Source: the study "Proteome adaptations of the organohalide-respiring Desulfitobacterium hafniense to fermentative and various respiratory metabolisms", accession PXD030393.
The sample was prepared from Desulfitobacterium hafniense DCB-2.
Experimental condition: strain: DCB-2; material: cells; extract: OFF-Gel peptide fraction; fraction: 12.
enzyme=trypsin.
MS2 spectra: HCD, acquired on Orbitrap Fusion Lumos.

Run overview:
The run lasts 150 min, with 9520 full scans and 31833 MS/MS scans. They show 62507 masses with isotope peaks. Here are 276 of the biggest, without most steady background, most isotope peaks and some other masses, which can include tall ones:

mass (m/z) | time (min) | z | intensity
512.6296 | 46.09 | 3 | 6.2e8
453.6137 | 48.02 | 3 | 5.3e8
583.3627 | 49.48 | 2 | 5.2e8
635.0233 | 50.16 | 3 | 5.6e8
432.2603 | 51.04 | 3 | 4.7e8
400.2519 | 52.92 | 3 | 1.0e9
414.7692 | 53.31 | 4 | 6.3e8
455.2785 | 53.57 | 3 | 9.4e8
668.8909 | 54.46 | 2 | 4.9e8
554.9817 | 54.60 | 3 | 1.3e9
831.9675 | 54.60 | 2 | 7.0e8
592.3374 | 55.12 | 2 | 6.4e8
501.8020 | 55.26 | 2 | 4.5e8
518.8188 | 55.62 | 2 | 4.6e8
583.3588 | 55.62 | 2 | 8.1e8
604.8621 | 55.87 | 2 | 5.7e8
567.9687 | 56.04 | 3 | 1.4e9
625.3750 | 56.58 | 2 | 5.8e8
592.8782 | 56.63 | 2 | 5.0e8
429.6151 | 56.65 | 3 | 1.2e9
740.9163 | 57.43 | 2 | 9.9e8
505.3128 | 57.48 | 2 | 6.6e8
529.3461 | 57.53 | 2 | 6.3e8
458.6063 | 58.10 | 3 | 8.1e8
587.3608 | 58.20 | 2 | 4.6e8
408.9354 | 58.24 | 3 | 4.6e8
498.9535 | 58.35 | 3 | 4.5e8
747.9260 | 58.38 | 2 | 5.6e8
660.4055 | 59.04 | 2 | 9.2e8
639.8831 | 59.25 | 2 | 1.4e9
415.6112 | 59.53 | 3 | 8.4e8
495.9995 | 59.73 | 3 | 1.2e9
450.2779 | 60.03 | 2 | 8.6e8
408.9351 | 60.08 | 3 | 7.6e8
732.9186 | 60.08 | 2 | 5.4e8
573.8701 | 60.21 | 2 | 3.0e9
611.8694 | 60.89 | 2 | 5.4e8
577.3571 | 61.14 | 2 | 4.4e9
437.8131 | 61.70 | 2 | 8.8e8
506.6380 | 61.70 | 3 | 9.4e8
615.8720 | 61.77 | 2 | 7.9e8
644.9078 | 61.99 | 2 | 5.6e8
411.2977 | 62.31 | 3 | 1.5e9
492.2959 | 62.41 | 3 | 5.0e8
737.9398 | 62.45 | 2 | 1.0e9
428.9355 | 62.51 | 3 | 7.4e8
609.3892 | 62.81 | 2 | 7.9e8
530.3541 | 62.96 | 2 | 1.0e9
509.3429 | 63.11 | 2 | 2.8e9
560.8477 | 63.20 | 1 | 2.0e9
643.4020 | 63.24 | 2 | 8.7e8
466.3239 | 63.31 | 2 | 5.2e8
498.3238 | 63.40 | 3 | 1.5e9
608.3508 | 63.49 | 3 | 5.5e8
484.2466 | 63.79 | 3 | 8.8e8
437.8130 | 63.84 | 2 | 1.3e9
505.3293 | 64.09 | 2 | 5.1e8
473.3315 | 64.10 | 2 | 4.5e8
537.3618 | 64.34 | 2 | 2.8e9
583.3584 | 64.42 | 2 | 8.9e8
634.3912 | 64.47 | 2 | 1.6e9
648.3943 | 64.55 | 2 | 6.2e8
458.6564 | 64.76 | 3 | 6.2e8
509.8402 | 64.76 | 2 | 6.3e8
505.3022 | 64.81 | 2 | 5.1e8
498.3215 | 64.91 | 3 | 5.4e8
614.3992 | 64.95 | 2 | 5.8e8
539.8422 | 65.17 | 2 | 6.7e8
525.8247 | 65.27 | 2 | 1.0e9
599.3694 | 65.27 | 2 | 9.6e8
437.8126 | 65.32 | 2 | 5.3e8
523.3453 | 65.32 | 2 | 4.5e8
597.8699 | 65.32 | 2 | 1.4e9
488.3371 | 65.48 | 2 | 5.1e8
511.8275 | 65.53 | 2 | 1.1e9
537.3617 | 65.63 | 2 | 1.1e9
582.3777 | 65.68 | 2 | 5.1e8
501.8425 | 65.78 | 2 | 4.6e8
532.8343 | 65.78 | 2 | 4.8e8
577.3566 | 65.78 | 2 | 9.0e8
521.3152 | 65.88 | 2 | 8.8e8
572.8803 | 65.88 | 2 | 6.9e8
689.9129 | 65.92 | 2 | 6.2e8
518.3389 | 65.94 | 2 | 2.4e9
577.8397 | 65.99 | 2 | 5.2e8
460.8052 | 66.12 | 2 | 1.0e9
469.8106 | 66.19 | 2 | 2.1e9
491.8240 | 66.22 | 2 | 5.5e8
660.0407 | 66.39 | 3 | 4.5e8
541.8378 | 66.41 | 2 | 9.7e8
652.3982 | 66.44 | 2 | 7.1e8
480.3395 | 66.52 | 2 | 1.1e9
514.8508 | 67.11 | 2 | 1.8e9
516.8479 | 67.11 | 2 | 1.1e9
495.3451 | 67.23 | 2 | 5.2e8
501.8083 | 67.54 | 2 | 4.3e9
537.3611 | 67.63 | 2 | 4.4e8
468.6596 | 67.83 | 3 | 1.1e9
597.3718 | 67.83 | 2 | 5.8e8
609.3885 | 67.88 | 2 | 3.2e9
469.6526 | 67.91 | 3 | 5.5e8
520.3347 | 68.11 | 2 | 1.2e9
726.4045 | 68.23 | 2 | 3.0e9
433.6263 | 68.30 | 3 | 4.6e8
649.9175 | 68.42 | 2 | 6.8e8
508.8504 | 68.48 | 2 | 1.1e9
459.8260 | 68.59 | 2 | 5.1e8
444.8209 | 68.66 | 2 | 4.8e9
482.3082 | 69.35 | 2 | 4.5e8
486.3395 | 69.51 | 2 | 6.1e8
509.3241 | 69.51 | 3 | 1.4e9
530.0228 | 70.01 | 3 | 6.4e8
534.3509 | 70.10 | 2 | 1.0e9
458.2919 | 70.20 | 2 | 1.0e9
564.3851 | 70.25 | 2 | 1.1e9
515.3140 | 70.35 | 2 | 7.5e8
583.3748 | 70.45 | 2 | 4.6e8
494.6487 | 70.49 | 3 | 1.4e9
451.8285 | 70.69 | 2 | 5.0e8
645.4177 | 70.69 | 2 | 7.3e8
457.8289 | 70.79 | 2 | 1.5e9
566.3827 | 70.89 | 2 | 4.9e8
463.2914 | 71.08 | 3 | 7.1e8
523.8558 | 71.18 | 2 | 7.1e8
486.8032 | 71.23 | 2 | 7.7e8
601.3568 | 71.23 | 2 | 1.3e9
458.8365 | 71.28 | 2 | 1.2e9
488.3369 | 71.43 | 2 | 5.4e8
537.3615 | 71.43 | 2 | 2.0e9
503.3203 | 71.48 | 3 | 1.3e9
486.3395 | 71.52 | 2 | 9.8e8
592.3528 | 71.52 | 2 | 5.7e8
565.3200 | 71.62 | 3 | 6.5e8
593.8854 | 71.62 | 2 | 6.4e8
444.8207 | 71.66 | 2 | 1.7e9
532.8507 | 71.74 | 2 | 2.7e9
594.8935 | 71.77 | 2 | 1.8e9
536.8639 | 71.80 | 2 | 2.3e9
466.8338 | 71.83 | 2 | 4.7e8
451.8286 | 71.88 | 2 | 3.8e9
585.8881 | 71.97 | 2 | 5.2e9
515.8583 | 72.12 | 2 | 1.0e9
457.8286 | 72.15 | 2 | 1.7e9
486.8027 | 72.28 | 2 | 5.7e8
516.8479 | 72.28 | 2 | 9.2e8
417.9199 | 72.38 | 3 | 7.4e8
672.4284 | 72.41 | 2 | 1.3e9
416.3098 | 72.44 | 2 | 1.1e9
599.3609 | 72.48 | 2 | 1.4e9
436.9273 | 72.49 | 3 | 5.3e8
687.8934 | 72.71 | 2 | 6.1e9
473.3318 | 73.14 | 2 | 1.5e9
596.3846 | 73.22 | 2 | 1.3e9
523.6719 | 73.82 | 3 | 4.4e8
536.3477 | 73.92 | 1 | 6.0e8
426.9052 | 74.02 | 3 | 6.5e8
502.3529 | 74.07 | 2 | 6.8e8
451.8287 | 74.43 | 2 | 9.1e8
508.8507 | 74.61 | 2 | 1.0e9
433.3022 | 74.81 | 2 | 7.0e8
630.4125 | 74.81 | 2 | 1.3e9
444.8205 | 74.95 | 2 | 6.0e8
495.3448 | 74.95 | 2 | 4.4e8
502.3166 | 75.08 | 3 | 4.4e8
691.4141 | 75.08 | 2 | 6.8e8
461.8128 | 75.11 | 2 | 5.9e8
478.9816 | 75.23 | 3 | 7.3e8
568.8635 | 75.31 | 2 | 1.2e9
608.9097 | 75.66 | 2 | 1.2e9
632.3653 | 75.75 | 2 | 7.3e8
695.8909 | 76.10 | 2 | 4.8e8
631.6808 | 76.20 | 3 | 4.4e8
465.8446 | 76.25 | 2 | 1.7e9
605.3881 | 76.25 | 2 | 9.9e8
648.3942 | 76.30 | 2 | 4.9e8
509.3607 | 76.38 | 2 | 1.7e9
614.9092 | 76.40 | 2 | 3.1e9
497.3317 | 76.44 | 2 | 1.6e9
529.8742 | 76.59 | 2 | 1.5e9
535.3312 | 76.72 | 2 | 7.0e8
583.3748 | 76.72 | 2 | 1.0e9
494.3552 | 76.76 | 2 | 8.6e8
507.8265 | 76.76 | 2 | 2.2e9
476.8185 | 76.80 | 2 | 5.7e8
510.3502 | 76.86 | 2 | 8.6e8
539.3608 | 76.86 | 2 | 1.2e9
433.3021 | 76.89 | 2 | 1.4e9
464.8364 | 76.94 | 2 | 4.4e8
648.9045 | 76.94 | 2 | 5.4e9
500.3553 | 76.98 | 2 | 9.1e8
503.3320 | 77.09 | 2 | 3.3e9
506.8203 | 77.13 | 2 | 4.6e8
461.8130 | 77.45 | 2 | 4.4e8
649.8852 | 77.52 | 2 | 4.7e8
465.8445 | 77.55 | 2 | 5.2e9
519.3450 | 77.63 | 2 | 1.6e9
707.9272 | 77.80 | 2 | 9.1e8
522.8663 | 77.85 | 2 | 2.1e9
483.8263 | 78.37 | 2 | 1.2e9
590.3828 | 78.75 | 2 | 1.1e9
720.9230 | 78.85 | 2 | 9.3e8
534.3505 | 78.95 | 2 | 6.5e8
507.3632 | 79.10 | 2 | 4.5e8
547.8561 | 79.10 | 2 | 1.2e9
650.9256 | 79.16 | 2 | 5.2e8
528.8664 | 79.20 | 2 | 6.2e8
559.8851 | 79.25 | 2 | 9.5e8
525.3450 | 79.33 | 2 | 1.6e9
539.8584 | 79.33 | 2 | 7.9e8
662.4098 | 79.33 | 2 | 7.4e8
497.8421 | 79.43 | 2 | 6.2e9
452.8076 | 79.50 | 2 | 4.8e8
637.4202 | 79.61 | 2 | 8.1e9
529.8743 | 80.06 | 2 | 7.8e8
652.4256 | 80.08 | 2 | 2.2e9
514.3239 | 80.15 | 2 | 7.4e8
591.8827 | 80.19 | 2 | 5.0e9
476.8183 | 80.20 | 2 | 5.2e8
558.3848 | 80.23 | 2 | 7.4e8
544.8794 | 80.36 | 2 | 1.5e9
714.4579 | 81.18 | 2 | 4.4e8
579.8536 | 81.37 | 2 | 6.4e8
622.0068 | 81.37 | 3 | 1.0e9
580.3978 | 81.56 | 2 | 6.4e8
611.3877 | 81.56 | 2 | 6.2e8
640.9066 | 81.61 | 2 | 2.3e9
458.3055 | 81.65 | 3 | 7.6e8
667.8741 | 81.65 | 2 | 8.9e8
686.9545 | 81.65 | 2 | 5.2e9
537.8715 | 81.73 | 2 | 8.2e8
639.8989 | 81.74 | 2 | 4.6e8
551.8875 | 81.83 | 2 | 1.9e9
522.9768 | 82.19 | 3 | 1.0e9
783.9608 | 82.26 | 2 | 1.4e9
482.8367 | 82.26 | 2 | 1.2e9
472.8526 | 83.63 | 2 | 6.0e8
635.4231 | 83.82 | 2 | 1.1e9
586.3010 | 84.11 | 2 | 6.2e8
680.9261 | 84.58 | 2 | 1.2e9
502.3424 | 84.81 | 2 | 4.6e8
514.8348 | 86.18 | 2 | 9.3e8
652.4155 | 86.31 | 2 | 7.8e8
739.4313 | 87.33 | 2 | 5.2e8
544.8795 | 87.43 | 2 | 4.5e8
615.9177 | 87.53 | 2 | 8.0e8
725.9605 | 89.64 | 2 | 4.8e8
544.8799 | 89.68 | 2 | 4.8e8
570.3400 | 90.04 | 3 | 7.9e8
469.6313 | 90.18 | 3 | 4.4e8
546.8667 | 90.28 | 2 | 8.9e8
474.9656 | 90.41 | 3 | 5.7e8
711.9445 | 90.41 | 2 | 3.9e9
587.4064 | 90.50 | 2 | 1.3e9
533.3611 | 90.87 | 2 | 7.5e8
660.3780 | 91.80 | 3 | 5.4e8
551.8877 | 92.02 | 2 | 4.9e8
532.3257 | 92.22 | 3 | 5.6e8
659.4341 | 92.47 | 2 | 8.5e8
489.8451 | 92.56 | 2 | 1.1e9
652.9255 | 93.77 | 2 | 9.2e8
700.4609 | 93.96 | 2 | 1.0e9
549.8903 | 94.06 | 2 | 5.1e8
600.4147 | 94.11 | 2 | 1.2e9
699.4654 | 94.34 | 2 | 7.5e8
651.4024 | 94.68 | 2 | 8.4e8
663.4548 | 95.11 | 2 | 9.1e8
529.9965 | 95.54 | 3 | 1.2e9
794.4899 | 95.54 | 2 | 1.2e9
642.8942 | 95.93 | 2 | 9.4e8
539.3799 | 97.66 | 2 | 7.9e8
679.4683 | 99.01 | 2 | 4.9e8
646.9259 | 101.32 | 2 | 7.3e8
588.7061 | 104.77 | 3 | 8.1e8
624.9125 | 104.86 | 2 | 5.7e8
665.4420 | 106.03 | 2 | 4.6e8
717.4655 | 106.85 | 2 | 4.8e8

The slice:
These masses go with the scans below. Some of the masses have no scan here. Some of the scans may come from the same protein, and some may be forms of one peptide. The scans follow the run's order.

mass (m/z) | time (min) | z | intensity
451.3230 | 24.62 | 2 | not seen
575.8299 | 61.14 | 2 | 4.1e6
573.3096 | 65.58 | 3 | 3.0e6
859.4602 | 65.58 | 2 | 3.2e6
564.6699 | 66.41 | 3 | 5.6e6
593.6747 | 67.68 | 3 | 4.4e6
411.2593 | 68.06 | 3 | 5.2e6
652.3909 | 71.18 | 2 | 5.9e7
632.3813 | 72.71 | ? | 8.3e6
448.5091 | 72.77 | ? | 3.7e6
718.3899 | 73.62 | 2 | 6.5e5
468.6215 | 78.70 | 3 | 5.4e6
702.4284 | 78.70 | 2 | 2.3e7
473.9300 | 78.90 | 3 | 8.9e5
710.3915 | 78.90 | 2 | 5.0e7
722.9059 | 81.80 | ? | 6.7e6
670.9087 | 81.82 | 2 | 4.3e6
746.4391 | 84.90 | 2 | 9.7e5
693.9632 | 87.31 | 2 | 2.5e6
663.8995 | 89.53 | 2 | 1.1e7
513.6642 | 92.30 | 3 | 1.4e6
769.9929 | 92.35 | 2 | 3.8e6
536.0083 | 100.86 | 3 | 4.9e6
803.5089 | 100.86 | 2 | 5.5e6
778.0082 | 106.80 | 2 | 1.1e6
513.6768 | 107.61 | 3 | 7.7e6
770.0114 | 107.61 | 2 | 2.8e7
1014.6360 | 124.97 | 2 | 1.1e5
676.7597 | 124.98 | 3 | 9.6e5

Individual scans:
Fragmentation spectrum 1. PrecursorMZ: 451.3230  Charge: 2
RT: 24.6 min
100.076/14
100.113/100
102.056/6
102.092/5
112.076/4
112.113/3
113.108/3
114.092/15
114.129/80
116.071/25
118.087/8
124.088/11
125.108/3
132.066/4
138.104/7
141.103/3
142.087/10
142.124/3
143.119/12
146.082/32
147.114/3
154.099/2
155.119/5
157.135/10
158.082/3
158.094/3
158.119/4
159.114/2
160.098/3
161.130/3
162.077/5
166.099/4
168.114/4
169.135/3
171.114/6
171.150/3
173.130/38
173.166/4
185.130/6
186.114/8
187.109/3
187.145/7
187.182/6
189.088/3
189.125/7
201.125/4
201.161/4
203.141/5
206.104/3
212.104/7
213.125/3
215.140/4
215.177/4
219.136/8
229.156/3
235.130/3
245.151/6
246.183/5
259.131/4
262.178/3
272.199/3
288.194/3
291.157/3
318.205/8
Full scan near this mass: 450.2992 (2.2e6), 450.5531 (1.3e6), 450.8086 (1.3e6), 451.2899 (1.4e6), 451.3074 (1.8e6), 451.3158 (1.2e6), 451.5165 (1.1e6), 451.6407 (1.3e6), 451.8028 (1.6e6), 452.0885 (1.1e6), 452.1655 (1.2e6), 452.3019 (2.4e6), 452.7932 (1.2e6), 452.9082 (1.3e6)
First choice: unidentified

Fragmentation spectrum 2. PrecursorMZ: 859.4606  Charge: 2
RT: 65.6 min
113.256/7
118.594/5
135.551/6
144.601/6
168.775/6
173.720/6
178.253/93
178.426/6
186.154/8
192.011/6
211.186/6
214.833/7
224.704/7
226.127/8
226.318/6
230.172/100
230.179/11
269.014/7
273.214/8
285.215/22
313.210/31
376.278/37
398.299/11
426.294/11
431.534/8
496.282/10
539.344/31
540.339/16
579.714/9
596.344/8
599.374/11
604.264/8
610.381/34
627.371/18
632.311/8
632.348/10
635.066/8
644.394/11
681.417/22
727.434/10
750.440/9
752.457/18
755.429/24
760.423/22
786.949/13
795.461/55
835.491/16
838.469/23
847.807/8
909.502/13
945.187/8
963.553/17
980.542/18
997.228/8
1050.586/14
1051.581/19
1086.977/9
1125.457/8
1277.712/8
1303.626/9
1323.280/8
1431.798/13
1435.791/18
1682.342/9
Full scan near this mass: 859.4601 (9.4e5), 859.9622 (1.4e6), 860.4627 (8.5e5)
First choice: (+229.16)-M(+15.99)LNSQM(+15.99)AAAYK(+229.16)
Confidence: strong, 90%
From: Flagellar secretion chaperone FliS (Dhaf_4165, B8FTT1)
Fragment assignments: cleaved tag 230.172, y1 376.278, b2-CH4SO 426.294, y2 539.344, b3-CH4SO 540.339, y3 610.381, b4-CH4SO 627.371, y4 681.417, y5 752.457, b5-CH4SO 755.429, y6-CH4SO 835.491, y7-CH4SO 963.553, y8-CH4SO 1050.586, y10-CH4SO 1277.712

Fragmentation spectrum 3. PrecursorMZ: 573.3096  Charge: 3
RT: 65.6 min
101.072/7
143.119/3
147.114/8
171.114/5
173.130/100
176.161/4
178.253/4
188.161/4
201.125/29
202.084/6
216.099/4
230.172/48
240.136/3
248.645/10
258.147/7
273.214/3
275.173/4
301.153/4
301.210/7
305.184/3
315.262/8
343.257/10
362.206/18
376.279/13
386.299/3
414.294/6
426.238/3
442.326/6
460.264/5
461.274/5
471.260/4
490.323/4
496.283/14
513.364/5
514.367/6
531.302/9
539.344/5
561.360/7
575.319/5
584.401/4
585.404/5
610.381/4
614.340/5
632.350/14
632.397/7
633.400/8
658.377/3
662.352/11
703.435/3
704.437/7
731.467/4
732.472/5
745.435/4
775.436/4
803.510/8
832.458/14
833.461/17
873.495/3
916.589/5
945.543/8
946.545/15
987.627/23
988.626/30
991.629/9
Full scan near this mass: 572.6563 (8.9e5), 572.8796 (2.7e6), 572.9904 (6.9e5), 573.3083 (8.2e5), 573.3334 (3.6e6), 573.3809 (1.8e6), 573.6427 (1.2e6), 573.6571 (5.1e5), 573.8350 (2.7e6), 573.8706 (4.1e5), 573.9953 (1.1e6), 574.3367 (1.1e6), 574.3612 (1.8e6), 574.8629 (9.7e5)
Same neutral mass as scan 2, at another charge and at about the same time. Recurring here: that scan's y1, y2 and y3.
First choice: (+229.16)-M(+15.99)LNSQM(+15.99)AAAYK(+229.16)
Confidence: strong, 90%
From: Flagellar secretion chaperone FliS (Dhaf_4165, B8FTT1)
Fragment assignments: immonium Q 101.072, cleaved tag 230.172, y1 376.279, y2 539.344, y3 610.381, y10-H2O^2 662.352

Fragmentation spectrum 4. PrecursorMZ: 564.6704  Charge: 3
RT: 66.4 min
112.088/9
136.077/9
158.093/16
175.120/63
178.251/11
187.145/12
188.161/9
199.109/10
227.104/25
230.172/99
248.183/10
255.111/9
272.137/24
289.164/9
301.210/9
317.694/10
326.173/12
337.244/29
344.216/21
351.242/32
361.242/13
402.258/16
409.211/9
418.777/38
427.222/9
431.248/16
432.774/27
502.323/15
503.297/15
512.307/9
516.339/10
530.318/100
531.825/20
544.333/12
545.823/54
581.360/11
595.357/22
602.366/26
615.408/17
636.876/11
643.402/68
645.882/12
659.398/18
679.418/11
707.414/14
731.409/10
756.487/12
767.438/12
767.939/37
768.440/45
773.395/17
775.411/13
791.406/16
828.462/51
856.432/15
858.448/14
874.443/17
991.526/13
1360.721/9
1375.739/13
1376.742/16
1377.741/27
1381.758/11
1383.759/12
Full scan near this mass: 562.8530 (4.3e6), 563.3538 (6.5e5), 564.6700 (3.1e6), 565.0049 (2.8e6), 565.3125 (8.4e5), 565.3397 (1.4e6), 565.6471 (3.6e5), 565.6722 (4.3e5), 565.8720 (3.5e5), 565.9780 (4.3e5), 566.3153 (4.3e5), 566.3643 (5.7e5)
First choice: (+229.16)-NK(+229.16)YPEVTINR
Confidence: very strong, 99%
From: Transcriptional regulator, TetR family (Dhaf_1380, B8G2B8)
Fragment assignments: immonium R-NH3 112.088, immonium Y 136.077, y1-NH3 158.093, y1 175.120, cleaved tag 230.172, y2-NH3 272.137, y2 289.164, internal-PEV 326.173, b1 344.216, b2^2 351.242, internal-PEVT 427.222, b3^2 432.774, y4 503.297, b5^2 545.823, b6^2 595.357, y5 602.366, b7-H2O^2 636.876, b7^2 645.882, y6 731.409, y7 828.462, y8 991.526

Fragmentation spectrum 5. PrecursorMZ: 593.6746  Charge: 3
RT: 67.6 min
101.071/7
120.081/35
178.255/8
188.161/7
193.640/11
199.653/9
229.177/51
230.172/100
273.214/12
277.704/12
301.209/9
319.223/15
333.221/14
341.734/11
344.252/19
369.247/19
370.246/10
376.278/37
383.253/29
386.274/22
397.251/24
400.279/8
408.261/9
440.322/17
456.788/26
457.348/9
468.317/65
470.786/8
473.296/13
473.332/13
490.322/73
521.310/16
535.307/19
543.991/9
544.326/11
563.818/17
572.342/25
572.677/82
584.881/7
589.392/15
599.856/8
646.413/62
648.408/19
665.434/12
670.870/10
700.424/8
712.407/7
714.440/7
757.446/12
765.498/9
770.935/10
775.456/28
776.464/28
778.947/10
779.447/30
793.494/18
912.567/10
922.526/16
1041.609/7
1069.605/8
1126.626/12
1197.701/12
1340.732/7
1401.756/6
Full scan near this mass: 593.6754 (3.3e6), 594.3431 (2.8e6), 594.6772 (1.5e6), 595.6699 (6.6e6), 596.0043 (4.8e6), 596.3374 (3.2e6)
First choice: (+229.16)-RVPM(+15.99)QFEGVNK(+229.16)
Confidence: very strong, 99%
From: Transcriptional regulator, AraC family (Dhaf_2251, B8FSS1)
Fragment assignments: immonium Q 101.071, immonium F 120.081, b1^2 193.640, cleaved tag 230.172, y1 376.278, b1 386.274, a2 457.348, b2-NH3 468.317, y2-NH3 473.296, y2 490.322, precursor-CH4SO^3 572.342, y3 589.392, y4 646.413, b4-CH4SO 665.434, b4-NH3 712.407, y5-H2O 757.446, y5 775.456, y5 isotope 776.464, b5-CH4SO 793.494, y6 922.526, b7-CH4SO 1069.605, b8-CH4SO 1126.626

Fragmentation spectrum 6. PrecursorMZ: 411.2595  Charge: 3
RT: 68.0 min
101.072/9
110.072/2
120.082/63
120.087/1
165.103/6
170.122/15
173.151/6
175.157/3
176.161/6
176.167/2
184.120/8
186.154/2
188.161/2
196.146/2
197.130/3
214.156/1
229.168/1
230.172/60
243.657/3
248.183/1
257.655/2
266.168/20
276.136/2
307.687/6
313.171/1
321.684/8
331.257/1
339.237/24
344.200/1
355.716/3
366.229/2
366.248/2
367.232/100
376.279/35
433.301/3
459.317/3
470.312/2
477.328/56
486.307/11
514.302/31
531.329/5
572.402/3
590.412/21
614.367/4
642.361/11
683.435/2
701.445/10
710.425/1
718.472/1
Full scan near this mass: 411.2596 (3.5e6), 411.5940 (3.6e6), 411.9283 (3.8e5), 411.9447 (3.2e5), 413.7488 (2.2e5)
First choice: (+229.16)-FHAGITK(+229.16)
Confidence: weak, 60%
Could also be: (+229.16)-HFAGITK(+229.16) (very weak, 30%)
From: 4Fe-4S ferredoxin-type domain-containing protein (DSY4517, Q24NT6), if the peptide is right
Fragment assignments (first sequence): immonium H 110.072, immonium F 120.082, cleaved tag 230.172, b2^2 257.655, b4^2 321.684, y1 376.279, y2-H2O 459.317, y2 477.328, a2 486.307, b2 514.302, y3-H2O 572.402, y3 590.412, a4 614.367, b4 642.361, y5-NH3 701.445, y5 718.472

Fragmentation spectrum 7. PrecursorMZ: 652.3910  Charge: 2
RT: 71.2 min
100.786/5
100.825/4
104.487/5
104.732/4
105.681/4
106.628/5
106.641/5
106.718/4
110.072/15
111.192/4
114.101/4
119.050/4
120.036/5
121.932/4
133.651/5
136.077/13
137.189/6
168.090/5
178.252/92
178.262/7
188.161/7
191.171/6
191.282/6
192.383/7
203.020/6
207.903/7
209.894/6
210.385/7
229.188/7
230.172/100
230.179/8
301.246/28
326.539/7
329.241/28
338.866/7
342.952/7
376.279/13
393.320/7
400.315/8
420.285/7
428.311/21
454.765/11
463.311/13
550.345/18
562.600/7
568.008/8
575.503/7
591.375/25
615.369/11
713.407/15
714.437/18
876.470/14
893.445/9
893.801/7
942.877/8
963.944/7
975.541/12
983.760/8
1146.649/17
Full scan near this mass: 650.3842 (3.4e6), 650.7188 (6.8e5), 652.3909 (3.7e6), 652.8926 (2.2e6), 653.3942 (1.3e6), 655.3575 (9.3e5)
First choice: (+229.16)-VVYYSSK(+229.16)
Confidence: very strong, 99%
From: DUF4317 family protein (Dhaf_2494, B8FUA8)
Fragment assignments: immonium Y 136.077, cleaved tag 230.172, a1 301.246, b1 329.241, y1 376.279, a2 400.315, b2 428.311, y2 463.311, y3 550.345, b3 591.375, y4 713.407, y5 876.470, y6 975.541

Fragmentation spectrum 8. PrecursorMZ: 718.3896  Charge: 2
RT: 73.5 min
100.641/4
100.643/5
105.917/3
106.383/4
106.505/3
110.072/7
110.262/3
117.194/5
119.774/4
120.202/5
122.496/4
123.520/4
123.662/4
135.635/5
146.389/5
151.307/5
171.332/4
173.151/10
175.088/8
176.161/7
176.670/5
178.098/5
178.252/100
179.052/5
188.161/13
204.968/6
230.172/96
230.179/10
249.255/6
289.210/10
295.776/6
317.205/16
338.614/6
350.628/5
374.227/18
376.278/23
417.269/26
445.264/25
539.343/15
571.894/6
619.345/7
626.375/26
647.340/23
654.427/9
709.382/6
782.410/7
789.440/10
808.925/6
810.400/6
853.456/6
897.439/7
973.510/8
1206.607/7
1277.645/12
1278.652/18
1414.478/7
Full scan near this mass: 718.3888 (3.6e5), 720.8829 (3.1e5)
First choice: (+229.16)-SGAW(+15.99)YSYK(+229.16)
Confidence: strong, 90%
From: Protein RecA (recA, B8G068)
Fragment assignments: cleaved tag 230.172, a1 289.210, b1 317.205, b2 374.227, y1 376.278, a3 417.269, b3 445.264, y2 539.343, a4 619.345, y3 626.375, b4 647.340, precursor-H2O^2 709.382, a5 782.410, y4 789.440, b5 810.400, b6 897.439, y5-H2O 973.510

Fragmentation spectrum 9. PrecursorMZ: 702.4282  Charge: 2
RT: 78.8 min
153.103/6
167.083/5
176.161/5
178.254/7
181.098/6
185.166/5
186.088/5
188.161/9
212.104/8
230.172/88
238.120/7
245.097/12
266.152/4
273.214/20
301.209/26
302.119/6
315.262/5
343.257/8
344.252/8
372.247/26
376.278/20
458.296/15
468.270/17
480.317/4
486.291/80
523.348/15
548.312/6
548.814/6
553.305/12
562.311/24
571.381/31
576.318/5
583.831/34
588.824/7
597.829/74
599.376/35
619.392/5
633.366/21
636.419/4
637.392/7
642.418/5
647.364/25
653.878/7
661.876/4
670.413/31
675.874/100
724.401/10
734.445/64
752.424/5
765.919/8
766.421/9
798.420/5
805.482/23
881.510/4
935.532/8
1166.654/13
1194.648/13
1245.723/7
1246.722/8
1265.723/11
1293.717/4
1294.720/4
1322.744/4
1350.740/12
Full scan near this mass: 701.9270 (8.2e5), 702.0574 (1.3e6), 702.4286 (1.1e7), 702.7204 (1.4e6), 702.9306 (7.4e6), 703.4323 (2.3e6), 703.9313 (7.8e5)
First choice: (+229.16)-AANIAPNFK(+229.16)
Confidence: very strong, 99%
From: DUF4317 family protein (Dhaf_2494, B8FUA8)
Fragment assignments: cleaved tag 230.172, a1 273.214, b1 301.209, a2 344.252, b2 372.247, y1 376.278, a3 458.296, b3 486.291, y2 523.348, a4 571.381, b4 599.376, y3 637.392, a5 642.418, b5 670.413, y4 734.445, y5 805.482, b7 881.510

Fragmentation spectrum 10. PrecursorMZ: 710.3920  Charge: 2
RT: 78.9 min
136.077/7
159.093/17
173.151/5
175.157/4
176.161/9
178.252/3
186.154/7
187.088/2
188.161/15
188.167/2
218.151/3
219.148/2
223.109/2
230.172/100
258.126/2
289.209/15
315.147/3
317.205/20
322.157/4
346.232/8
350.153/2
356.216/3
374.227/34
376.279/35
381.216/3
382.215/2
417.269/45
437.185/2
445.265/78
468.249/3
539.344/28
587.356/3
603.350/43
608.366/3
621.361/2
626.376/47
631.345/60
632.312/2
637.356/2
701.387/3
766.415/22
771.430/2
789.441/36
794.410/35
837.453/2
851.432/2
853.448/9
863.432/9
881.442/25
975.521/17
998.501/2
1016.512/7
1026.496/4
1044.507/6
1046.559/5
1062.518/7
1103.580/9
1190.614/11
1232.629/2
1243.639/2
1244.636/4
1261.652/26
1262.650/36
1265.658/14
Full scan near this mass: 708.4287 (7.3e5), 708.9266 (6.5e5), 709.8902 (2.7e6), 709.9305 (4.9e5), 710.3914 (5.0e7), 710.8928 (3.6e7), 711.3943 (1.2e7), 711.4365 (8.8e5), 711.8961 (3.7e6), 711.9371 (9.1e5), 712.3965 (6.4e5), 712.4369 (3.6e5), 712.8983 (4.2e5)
Compared with scan 8, the neutral mass is about 16.00 Da lighter. The peaks in common include scan 8's b1, b2, b3, y1, y2, y3 and y4. Shifted by that mass: scan 8's b4 to 631.345, b5 to 794.410, b6 to 881.442.
First choice: (+229.16)-SGAWYSYK(+229.16)
Confidence: very strong, 99%
From: Protein RecA (recA, B8G068)
Fragment assignments: immonium Y 136.077, immonium W 159.093, cleaved tag 230.172, internal-AW 258.126, a1 289.209, internal-GAW 315.147, b1 317.205, internal-WY-CO 322.157, a2 346.232, internal-WY 350.153, b2-H2O 356.216, b2 374.227, y1 376.279, a3 417.269, internal-WYS 437.185, b3 445.265, y2 539.344, a4 603.350, y3-H2O 608.366, y3 626.376, b4 631.345, precursor-H2O^2 701.387, a5 766.415, y4-H2O 771.430, y4 789.441, b5 794.410, a6 853.448, b6-H2O 863.432, b6 881.442, y5 975.521, a7 1016.512, b7-H2O 1026.496, b7 1044.507, y6 1046.559, y7 1103.580

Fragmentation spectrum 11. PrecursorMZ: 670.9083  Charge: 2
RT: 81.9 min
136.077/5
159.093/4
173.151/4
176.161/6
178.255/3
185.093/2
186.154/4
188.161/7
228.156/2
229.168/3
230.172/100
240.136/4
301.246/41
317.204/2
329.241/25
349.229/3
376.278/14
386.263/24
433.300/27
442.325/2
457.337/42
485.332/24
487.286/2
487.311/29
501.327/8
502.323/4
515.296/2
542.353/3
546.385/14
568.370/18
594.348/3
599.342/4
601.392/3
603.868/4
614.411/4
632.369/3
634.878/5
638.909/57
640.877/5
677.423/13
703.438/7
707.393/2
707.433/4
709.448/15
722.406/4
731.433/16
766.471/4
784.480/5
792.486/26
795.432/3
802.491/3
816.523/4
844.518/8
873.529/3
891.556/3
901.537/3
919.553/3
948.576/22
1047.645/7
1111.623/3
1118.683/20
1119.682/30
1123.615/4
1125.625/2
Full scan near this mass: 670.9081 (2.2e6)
First choice: (+229.16)-VGVM(+15.99)YLGK(+229.16)
Confidence: very strong, 99%
From: Oligopeptide/dipeptide ABC transporter, ATPase subunit (Dhaf_0457, B8G201)
Fragment assignments: immonium Y 136.077, cleaved tag 230.172, a1 301.246, b1 329.241, y1 376.278, b2 386.263, y2 433.300, a3 457.337, b3 485.332, y3 546.385, b4-CH4SO 568.370, b4 632.369, precursor-CH4SO^2 638.909, y4 709.448, b5-CH4SO 731.433, y5-CH4SO 792.486, b5 795.432, b6-CH4SO 844.518, y6-CH4SO 891.556, b7-CH4SO 901.537, y7-CH4SO 948.576

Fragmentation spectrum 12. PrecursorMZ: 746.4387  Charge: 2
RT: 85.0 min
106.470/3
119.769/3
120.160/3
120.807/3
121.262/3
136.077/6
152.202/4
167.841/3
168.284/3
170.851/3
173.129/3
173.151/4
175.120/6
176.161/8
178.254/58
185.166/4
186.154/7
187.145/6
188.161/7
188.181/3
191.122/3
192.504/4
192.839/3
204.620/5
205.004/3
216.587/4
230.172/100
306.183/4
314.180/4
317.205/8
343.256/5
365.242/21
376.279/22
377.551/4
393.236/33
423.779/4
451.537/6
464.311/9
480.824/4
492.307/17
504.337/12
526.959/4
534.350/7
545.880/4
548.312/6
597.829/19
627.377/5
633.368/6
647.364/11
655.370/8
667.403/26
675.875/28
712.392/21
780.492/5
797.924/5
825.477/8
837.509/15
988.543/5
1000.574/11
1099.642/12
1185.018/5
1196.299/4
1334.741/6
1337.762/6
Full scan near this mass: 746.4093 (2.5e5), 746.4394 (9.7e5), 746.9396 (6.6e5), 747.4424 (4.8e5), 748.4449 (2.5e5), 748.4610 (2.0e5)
First choice: (+229.16)-YVYGIYQK(+229.16)
Confidence: very strong, 99%
From: Methyltransferase type 11 (Dhaf_1783, B8FQD9)
Fragment assignments: immonium Y 136.077, cleaved tag 230.172, a1 365.242, y1 376.279, b1 393.236, a2 464.311, b2 492.307, y2 504.337, a3 627.377, b3 655.370, y3 667.403, b4 712.392, y4 780.492, b5 825.477, y5 837.509, b6 988.543, y6 1000.574, y7 1099.642

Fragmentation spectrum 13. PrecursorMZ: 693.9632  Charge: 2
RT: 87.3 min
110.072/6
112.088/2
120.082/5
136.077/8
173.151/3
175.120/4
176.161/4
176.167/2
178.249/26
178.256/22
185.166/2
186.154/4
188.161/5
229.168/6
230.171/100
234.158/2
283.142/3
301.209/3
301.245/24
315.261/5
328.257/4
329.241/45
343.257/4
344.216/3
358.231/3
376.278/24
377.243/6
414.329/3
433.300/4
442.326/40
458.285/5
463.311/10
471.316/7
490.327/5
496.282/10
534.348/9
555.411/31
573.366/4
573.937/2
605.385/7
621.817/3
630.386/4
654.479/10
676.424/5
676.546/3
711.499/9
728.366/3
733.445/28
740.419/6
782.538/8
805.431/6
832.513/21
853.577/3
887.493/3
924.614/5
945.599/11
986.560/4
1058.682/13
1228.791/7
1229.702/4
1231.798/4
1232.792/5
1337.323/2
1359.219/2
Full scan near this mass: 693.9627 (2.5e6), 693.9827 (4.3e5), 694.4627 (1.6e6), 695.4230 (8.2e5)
First choice: no confident match

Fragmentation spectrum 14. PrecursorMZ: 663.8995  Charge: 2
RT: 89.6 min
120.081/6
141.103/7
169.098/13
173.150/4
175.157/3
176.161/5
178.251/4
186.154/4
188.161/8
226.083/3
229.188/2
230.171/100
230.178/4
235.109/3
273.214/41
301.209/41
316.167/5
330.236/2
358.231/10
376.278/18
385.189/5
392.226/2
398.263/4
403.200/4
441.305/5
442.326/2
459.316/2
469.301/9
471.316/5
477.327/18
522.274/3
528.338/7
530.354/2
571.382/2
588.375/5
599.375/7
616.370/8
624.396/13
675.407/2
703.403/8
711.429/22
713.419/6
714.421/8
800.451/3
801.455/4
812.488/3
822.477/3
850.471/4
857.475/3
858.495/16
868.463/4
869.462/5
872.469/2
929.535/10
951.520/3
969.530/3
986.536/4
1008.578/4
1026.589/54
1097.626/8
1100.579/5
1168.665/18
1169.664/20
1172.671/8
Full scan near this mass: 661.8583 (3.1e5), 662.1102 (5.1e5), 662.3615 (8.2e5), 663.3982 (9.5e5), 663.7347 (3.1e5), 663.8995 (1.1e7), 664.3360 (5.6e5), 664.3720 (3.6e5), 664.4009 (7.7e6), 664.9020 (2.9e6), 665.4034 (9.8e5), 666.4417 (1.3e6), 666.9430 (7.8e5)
First choice: (+229.16)-APAFSFTK(+229.16)
Confidence: very strong, 99%
From: Transcriptional regulator, AraC family (Dhaf_2251, B8FSS1)
Fragment assignments: immonium F 120.081, internal-PA-CO 141.103, internal-PA 169.098, cleaved tag 230.171, internal-FS 235.109, a1 273.214, b1 301.209, internal-PAF 316.167, y1 376.278, b2 398.263, internal-PAFS 403.200, a3 441.305, y2-H2O 459.316, b3 469.301, y2 477.327, a4 588.375, b4 616.370, y3 624.396, a5 675.407, b5 703.403, y4 711.429, a6 822.477, b6 850.471, y5 858.495, y6 929.535, b7 951.520, y7-H2O 1008.578, y7 1026.589

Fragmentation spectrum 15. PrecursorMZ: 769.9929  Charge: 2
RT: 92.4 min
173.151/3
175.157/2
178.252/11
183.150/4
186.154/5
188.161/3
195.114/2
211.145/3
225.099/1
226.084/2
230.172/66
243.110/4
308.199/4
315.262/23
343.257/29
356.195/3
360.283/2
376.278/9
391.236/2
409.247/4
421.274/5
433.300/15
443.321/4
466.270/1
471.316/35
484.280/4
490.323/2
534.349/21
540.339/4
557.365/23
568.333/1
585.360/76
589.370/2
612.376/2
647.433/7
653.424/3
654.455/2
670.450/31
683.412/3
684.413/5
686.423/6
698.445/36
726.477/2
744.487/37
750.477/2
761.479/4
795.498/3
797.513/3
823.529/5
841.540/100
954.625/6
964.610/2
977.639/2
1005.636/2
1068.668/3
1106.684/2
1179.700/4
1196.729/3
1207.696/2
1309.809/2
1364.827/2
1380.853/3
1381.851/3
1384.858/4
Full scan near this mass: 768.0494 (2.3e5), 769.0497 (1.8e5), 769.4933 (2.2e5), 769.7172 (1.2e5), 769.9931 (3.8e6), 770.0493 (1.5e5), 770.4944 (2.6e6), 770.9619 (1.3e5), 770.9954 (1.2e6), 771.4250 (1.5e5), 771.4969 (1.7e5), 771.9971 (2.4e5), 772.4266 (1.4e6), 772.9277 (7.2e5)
First choice: (+229.16)-IQNLPPLTGK(+229.16)
Confidence: very strong, 99%
From: GHMP kinase (Dhaf_1308, B8G246)
Fragment assignments: internal-LP-CO 183.150, internal-PP 195.114, internal-LP 211.145, cleaved tag 230.172, internal-QN 243.110, internal-LPP 308.199, a1 315.262, b1 343.257, internal-QNL 356.195, y1 376.278, internal-PPLT 409.247, y6^2 421.274, y2 433.300, a2 443.321, internal-PPLTG 466.270, b2 471.316, y3 534.349, a3 557.365, b3-NH3 568.333, b3 585.360, y4 647.433, a4 670.450, b4 698.445, y5-H2O 726.477, y5 744.487, precursor-NH3^2 761.479, b5 795.498, y6-H2O 823.529, y6 841.540, y7 954.625, a7 977.639, b7 1005.636, y8 1068.668, b8 1106.684, y9-NH3 1179.700, y9 1196.729

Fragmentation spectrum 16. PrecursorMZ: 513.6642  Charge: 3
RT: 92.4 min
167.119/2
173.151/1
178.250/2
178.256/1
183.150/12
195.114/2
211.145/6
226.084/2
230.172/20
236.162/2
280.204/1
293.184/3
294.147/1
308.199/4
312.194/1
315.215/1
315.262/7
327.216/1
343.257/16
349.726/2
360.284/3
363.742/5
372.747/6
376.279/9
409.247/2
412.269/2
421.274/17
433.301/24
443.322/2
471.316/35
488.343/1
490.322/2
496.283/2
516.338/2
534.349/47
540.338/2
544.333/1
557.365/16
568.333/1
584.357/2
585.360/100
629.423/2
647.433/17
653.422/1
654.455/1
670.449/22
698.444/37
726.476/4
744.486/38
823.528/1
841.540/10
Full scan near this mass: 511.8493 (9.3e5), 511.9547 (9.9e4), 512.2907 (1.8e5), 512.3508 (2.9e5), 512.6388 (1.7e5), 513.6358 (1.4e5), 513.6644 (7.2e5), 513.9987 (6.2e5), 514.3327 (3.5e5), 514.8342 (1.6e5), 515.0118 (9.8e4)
Same neutral mass as scan 15, at another charge and at about the same time. Recurring here: scan 15's b4, y1, y2, y3, y4, y5, y6 and y6^2.
First choice: (+229.16)-IQNLPPLTGK(+229.16)
Confidence: very strong, 99%
From: GHMP kinase (Dhaf_1308, B8G246)
Fragment assignments: internal-PP-CO 167.119, internal-LP-CO 183.150, internal-PP 195.114, internal-LP 211.145, cleaved tag 230.172, internal-LPP 308.199, internal-PLT 312.194, y4-H2O^2 315.215, a1 315.262, b1 343.257, y5-H2O^2 363.742, y5^2 372.747, y1 376.279, internal-PPLT 409.247, y6-H2O^2 412.269, y6^2 421.274, y2 433.301, a2 443.322, b2 471.316, y3-H2O 516.338, y3 534.349, a3 557.365, b3-NH3 568.333, b3 585.360, y4-H2O 629.423, y4 647.433, a4 670.449, b4 698.444, y5-H2O 726.476, y5 744.486, y6-H2O 823.528, y6 841.540

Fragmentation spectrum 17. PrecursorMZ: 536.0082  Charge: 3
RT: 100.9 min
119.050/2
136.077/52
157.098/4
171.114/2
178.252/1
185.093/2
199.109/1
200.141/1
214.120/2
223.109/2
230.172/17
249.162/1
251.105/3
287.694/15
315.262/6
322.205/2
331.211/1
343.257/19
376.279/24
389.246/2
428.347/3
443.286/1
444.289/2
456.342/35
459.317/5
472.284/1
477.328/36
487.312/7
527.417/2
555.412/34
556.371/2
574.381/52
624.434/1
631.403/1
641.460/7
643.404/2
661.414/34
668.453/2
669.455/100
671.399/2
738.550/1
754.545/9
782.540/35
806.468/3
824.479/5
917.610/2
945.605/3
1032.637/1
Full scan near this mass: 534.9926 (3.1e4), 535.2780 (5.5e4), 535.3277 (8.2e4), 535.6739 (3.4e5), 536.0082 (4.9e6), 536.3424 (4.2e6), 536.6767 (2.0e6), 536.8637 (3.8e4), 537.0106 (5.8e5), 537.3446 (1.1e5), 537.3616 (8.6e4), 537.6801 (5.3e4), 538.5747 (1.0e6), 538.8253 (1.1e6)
First choice: (+229.16)-IIVNLYSPTK(+229.16)
Confidence: very strong, 99%
From: Oligopeptide/dipeptide ABC transporter, ATPase subunit (Dhaf_0457, B8G201)
Fragment assignments: immonium Y 136.077, internal-SP-CO 157.098, internal-PT-CO 171.114, internal-SP 185.093, internal-PT 199.109, internal-VN 214.120, internal-YS-CO 223.109, cleaved tag 230.172, internal-YS 251.105, y3^2 287.694, a1 315.262, y4-H2O^2 322.205, y4^2 331.211, b1 343.257, y1 376.279, a2 428.347, b2 456.342, y2-H2O 459.317, y2 477.328, a3 527.417, b3 555.412, y3-H2O 556.371, y3 574.381, a4 641.460, y4-H2O 643.404, y4 661.414, b4 669.455, a5 754.545, b5 782.540, y5-H2O 806.468, y5 824.479, a6 917.610, b6 945.605, b7 1032.637

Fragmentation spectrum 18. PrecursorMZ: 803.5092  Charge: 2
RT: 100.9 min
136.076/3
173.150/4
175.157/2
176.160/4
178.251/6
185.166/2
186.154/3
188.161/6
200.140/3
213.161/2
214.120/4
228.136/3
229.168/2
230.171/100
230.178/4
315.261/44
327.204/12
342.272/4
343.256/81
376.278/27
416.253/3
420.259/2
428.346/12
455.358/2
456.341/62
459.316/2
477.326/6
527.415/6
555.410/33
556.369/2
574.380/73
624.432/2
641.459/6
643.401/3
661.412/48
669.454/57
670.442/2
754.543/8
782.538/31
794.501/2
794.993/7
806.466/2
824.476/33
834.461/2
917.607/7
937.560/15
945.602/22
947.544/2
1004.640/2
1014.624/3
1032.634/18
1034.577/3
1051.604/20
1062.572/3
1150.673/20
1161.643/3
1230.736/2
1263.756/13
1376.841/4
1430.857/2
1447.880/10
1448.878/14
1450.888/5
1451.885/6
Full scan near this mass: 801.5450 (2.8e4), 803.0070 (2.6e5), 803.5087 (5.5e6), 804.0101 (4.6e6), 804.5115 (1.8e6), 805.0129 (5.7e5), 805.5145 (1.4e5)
The same neutral mass as scan 17, in a different charge state and at about the same time. Recurring here: that scan's b5, b6, b7, y1, y2, y3, y4 and y5.
First choice: (+229.16)-IIVNLYSPTK(+229.16)
Confidence: very strong, 99%
From: Oligopeptide/dipeptide ABC transporter, ATPase subunit (Dhaf_0457, B8G201)
Fragment assignments: immonium Y 136.076, internal-IV-CO 185.166, internal-NL-CO 200.140, internal-IV 213.161, internal-VN 214.120, internal-NL 228.136, cleaved tag 230.171, a1 315.261, internal-IVN 327.204, b1 343.256, y1 376.278, a2 428.346, b2 456.341, y2-H2O 459.316, y2 477.326, a3 527.415, b3 555.410, y3-H2O 556.369, y3 574.380, a4 641.459, y4-H2O 643.401, y4 661.412, b4 669.454, a5 754.543, b5 782.538, precursor-H2O^2 794.501, precursor-NH3^2 794.993, y5-H2O 806.466, y5 824.476, a6 917.607, y6 937.560, b6 945.602, a7 1004.640, b7-H2O 1014.624, b7 1032.634, y7-NH3 1034.577, y7 1051.604, y8 1150.673, b9 1230.736, y9 1263.756

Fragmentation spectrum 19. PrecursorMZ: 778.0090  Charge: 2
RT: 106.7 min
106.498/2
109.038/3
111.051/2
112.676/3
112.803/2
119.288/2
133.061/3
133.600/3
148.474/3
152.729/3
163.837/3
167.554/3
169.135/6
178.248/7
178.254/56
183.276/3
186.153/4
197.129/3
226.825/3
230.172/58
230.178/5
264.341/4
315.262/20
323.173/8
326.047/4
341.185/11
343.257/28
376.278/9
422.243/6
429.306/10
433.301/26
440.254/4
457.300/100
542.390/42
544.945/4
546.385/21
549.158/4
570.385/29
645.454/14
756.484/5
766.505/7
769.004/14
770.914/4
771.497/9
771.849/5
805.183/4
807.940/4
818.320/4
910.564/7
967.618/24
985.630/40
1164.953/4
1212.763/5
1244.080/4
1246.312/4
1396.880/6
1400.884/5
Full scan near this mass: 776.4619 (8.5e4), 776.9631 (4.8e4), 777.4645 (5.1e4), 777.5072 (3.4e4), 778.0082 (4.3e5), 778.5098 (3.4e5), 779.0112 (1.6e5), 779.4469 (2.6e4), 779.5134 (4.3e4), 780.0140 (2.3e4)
First choice: (+229.16)-LNIP(+15.99)VQVLGK(+229.16)
Confidence: weak, 60%
From: Transcriptional regulator, XRE family (Dhaf_0599, B8FV19), if the peptide is right
Fragment assignments: cleaved tag 230.172, a1 315.262, internal-NIP(+15.99) 341.185, b1 343.257, y1 376.278, a2 429.306, y2 433.301, internal-NIP(+15.99)V 440.254, b2 457.300, a3 542.390, y3 546.385, b3 570.385, y4 645.454, y5-NH3 756.484, precursor-H2O^2 769.004, b6 910.564, y7 985.630, y9 1212.763

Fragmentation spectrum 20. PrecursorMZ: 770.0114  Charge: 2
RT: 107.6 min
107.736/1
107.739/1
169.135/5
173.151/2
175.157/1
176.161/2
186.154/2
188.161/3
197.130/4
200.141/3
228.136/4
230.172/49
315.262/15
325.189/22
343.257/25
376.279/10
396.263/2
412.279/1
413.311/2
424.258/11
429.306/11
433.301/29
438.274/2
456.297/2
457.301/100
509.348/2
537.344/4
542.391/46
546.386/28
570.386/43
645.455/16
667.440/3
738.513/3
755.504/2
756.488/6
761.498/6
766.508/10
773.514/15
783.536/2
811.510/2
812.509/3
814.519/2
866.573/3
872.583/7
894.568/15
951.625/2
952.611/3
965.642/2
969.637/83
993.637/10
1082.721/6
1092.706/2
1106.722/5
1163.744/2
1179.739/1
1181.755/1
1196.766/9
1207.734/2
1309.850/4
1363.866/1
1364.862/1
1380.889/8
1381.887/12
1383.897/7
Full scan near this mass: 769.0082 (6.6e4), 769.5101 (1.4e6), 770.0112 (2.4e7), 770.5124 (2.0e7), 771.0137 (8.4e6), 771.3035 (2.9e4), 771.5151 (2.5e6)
First choice: (+229.16)-LNIPVQVLGK(+229.16)
Confidence: very strong, 99%
From: Transcriptional regulator, XRE family (Dhaf_0599, B8FV19)
Fragment assignments: internal-PV-CO 169.135, internal-PV 197.130, internal-NI-CO 200.141, internal-NI 228.136, cleaved tag 230.172, a1 315.262, internal-NIP 325.189, b1 343.257, y1 376.279, internal-NIPV 424.258, a2 429.306, y2 433.301, internal-IPVQ 438.274, b2 457.301, internal-PVQVL 537.344, a3 542.391, y3 546.386, b3 570.386, y4 645.455, b4 667.440, a5 738.513, y5-NH3 756.488, precursor-NH3^2 761.498, b5 766.508, y5 773.514, a6 866.573, y6 872.583, b6 894.568, y7-NH3 952.611, a7 965.642, y7 969.637, b7 993.637, y8 1082.721, b8 1106.722, b9 1163.744, y9-NH3 1179.739, y9 1196.766

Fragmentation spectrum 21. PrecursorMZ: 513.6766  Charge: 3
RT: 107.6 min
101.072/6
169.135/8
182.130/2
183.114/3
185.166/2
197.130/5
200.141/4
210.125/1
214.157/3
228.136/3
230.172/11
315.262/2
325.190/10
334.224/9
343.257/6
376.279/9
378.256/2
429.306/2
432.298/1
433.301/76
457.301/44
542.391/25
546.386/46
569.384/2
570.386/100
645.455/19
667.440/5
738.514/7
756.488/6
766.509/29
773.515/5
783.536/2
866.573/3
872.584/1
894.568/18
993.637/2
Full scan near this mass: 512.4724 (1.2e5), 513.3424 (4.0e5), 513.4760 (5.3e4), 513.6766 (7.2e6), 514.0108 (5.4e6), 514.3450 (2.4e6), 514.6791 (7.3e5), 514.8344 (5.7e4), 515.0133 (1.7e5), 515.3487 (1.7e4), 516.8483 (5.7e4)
The same neutral mass as scan 20, in a different charge state and at about the same time. The peaks in common include scan 20's b6, b7, y1, y2, y3, y4, y5 and y6.
First choice: (+229.16)-LNIPVQVLGK(+229.16)
Confidence: very strong, 99%
From: Transcriptional regulator, XRE family (Dhaf_0599, B8FV19)
Fragment assignments: immonium Q 101.072, internal-PV-CO 169.135, internal-PV 197.130, internal-NI-CO 200.141, internal-NI 228.136, cleaved tag 230.172, a1 315.262, internal-NIP 325.190, b1 343.257, y1 376.279, a2 429.306, y2 433.301, b2 457.301, a3 542.391, y3 546.386, b3 570.386, y4 645.455, b4 667.440, a5 738.514, y5-NH3 756.488, b5 766.509, y5 773.515, a6 866.573, y6 872.584, b6 894.568, b7 993.637

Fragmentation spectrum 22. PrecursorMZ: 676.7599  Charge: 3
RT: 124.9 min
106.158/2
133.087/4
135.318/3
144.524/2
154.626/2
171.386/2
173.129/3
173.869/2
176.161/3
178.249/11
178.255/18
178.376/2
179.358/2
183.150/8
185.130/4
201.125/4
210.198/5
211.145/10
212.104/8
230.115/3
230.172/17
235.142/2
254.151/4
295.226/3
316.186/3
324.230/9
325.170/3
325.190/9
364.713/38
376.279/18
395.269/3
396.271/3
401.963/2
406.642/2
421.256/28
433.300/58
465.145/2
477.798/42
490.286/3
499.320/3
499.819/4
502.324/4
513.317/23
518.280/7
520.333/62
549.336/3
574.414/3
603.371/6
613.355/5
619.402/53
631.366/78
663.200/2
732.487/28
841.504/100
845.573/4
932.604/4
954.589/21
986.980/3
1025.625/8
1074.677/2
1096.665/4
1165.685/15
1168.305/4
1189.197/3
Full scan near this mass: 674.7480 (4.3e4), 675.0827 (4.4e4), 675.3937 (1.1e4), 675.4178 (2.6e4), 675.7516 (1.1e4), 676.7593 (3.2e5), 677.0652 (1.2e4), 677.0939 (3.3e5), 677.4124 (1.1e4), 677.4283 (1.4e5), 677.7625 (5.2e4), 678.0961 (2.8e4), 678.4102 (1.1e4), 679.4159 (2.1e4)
First choice: (+229.16)-NSSLPLLAASLLVSGK(+229.16)
Confidence: very strong, 99%
From: UDP-N-acetylglucosamine 1-carboxyvinyltransferase (murA, B8FT54)
Fragment assignments: internal-SL-CO 173.129, internal-LP-CO 183.150, internal-LA 185.130, internal-SL 201.125, internal-LP 211.145, internal-AAS-H2O 212.104, internal-AAS 230.115, cleaved tag 230.172, internal-LPL 324.230, y1 376.279, internal-PLLA 395.269, y2 433.300, a3 490.286, y8^2 502.324, b3 518.280, y3 520.333, a4 603.371, b4-H2O 613.355, y4 619.402, b4 631.366, y5 732.487, b6 841.504, y6 845.573, y7 932.604, b7 954.589, b8 1025.625, y9 1074.677, b9 1096.665, b10-H2O 1165.685

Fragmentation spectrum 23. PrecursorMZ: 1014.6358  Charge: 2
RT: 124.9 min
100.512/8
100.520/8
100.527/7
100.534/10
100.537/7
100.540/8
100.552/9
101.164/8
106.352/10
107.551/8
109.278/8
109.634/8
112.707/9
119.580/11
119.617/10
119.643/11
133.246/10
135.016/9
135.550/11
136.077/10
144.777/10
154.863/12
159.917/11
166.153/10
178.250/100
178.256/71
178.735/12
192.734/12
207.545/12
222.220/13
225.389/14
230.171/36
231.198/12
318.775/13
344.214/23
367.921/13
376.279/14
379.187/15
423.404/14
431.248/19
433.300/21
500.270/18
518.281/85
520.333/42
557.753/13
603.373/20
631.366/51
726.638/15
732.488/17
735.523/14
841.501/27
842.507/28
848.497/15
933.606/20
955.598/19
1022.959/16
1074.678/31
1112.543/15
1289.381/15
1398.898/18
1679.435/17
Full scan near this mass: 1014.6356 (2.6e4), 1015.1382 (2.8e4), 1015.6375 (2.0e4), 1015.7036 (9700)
The same neutral mass as scan 22, in a different charge state and at about the same time. Shared peaks include that scan's b3, b4, b6, y1, y2, y3, y5 and y9.
First choice: (+229.16)-NSSLPLLAASLLVSGK(+229.16)
Confidence: very strong, 99%
From: UDP-N-acetylglucosamine 1-carboxyvinyltransferase (murA, B8FT54)
Fragment assignments: cleaved tag 230.171, b1 344.214, y1 376.279, b2 431.248, y2 433.300, b3-H2O 500.270, b3 518.281, y3 520.333, a4 603.373, b4 631.366, y5 732.488, b6 841.501, b6 isotope 842.507, y9 1074.678

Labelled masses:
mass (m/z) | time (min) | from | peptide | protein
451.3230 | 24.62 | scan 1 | unassigned | -
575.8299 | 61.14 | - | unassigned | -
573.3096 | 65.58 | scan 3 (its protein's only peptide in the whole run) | (+229.16)-M(+15.99)LNSQM(+15.99)AAAYK(+229.16) | Flagellar secretion chaperone FliS (B8FTT1) (rests on one peptide)
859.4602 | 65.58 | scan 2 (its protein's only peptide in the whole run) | (+229.16)-M(+15.99)LNSQM(+15.99)AAAYK(+229.16) | Flagellar secretion chaperone FliS (B8FTT1) (rests on one peptide)
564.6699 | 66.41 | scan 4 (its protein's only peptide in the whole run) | (+229.16)-NK(+229.16)YPEVTINR | Transcriptional regulator, TetR family (B8G2B8) (rests on one peptide)
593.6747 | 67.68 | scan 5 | (+229.16)-RVPM(+15.99)QFEGVNK(+229.16) | Transcriptional regulator, AraC family (B8FSS1)
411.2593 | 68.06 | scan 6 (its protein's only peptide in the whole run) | (+229.16)-FHAGITK(+229.16) (uncertain) | 4Fe-4S ferredoxin-type domain-containing protein (Q24NT6), if the peptide is right (rests on one peptide)
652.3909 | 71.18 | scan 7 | (+229.16)-VVYYSSK(+229.16) | DUF4317 family protein (B8FUA8)
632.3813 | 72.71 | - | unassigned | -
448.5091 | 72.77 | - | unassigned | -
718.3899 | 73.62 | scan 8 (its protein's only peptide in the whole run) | (+229.16)-SGAW(+15.99)YSYK(+229.16) | recA (rests on one peptide)
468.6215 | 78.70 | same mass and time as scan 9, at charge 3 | (+229.16)-AANIAPNFK(+229.16) | DUF4317 family protein (B8FUA8)
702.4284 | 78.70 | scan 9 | (+229.16)-AANIAPNFK(+229.16) | DUF4317 family protein (B8FUA8)
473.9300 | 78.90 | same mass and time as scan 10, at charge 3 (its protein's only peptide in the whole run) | (+229.16)-SGAWYSYK(+229.16) | recA (rests on one peptide)
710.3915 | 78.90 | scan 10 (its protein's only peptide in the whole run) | (+229.16)-SGAWYSYK(+229.16) | recA (rests on one peptide)
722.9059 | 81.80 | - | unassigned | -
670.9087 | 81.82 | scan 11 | (+229.16)-VGVM(+15.99)YLGK(+229.16) | Oligopeptide/dipeptide ABC transporter, ATPase subunit (B8G201)
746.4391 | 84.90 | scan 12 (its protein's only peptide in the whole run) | (+229.16)-YVYGIYQK(+229.16) | Methyltransferase type 11 (B8FQD9) (rests on one peptide)
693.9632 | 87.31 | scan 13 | unassigned | -
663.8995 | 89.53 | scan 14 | (+229.16)-APAFSFTK(+229.16) | Transcriptional regulator, AraC family (B8FSS1)
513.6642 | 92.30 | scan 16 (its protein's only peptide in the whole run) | (+229.16)-IQNLPPLTGK(+229.16) | GHMP kinase (B8G246) (rests on one peptide)
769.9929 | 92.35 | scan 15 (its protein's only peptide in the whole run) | (+229.16)-IQNLPPLTGK(+229.16) | GHMP kinase (B8G246) (rests on one peptide)
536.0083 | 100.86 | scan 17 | (+229.16)-IIVNLYSPTK(+229.16) | Oligopeptide/dipeptide ABC transporter, ATPase subunit (B8G201)
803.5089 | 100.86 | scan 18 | (+229.16)-IIVNLYSPTK(+229.16) | Oligopeptide/dipeptide ABC transporter, ATPase subunit (B8G201)
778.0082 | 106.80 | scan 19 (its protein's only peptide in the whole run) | (+229.16)-LNIP(+15.99)VQVLGK(+229.16) (uncertain) | Transcriptional regulator, XRE family (B8FV19), if the peptide is right (rests on one peptide)
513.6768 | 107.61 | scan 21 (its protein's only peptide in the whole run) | (+229.16)-LNIPVQVLGK(+229.16) | Transcriptional regulator, XRE family (B8FV19) (rests on one peptide)
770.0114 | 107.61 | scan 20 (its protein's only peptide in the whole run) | (+229.16)-LNIPVQVLGK(+229.16) | Transcriptional regulator, XRE family (B8FV19) (rests on one peptide)
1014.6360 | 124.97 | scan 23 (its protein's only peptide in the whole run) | (+229.16)-NSSLPLLAASLLVSGK(+229.16) | murA (rests on one peptide)
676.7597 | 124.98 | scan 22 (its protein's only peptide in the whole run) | (+229.16)-NSSLPLLAASLLVSGK(+229.16) | murA (rests on one peptide)

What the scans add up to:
- Scans 5 and 14: 2 peptides of Transcriptional regulator, AraC family (Dhaf_2251, B8FSS1). These scans cover residues 142-152 and 260-267 of its 287 residues.
- Scans 7 and 9: 2 peptides of DUF4317 family protein (Dhaf_2494, B8FUA8). These scans cover residues 212-218 and 325-333 of its 387 residues.
- Scans 11, 17 and 18: 2 peptides of Oligopeptide/dipeptide ABC transporter, ATPase subunit (Dhaf_0457, B8G201). These scans cover residues 60-69 and 225-232 of its 321 residues.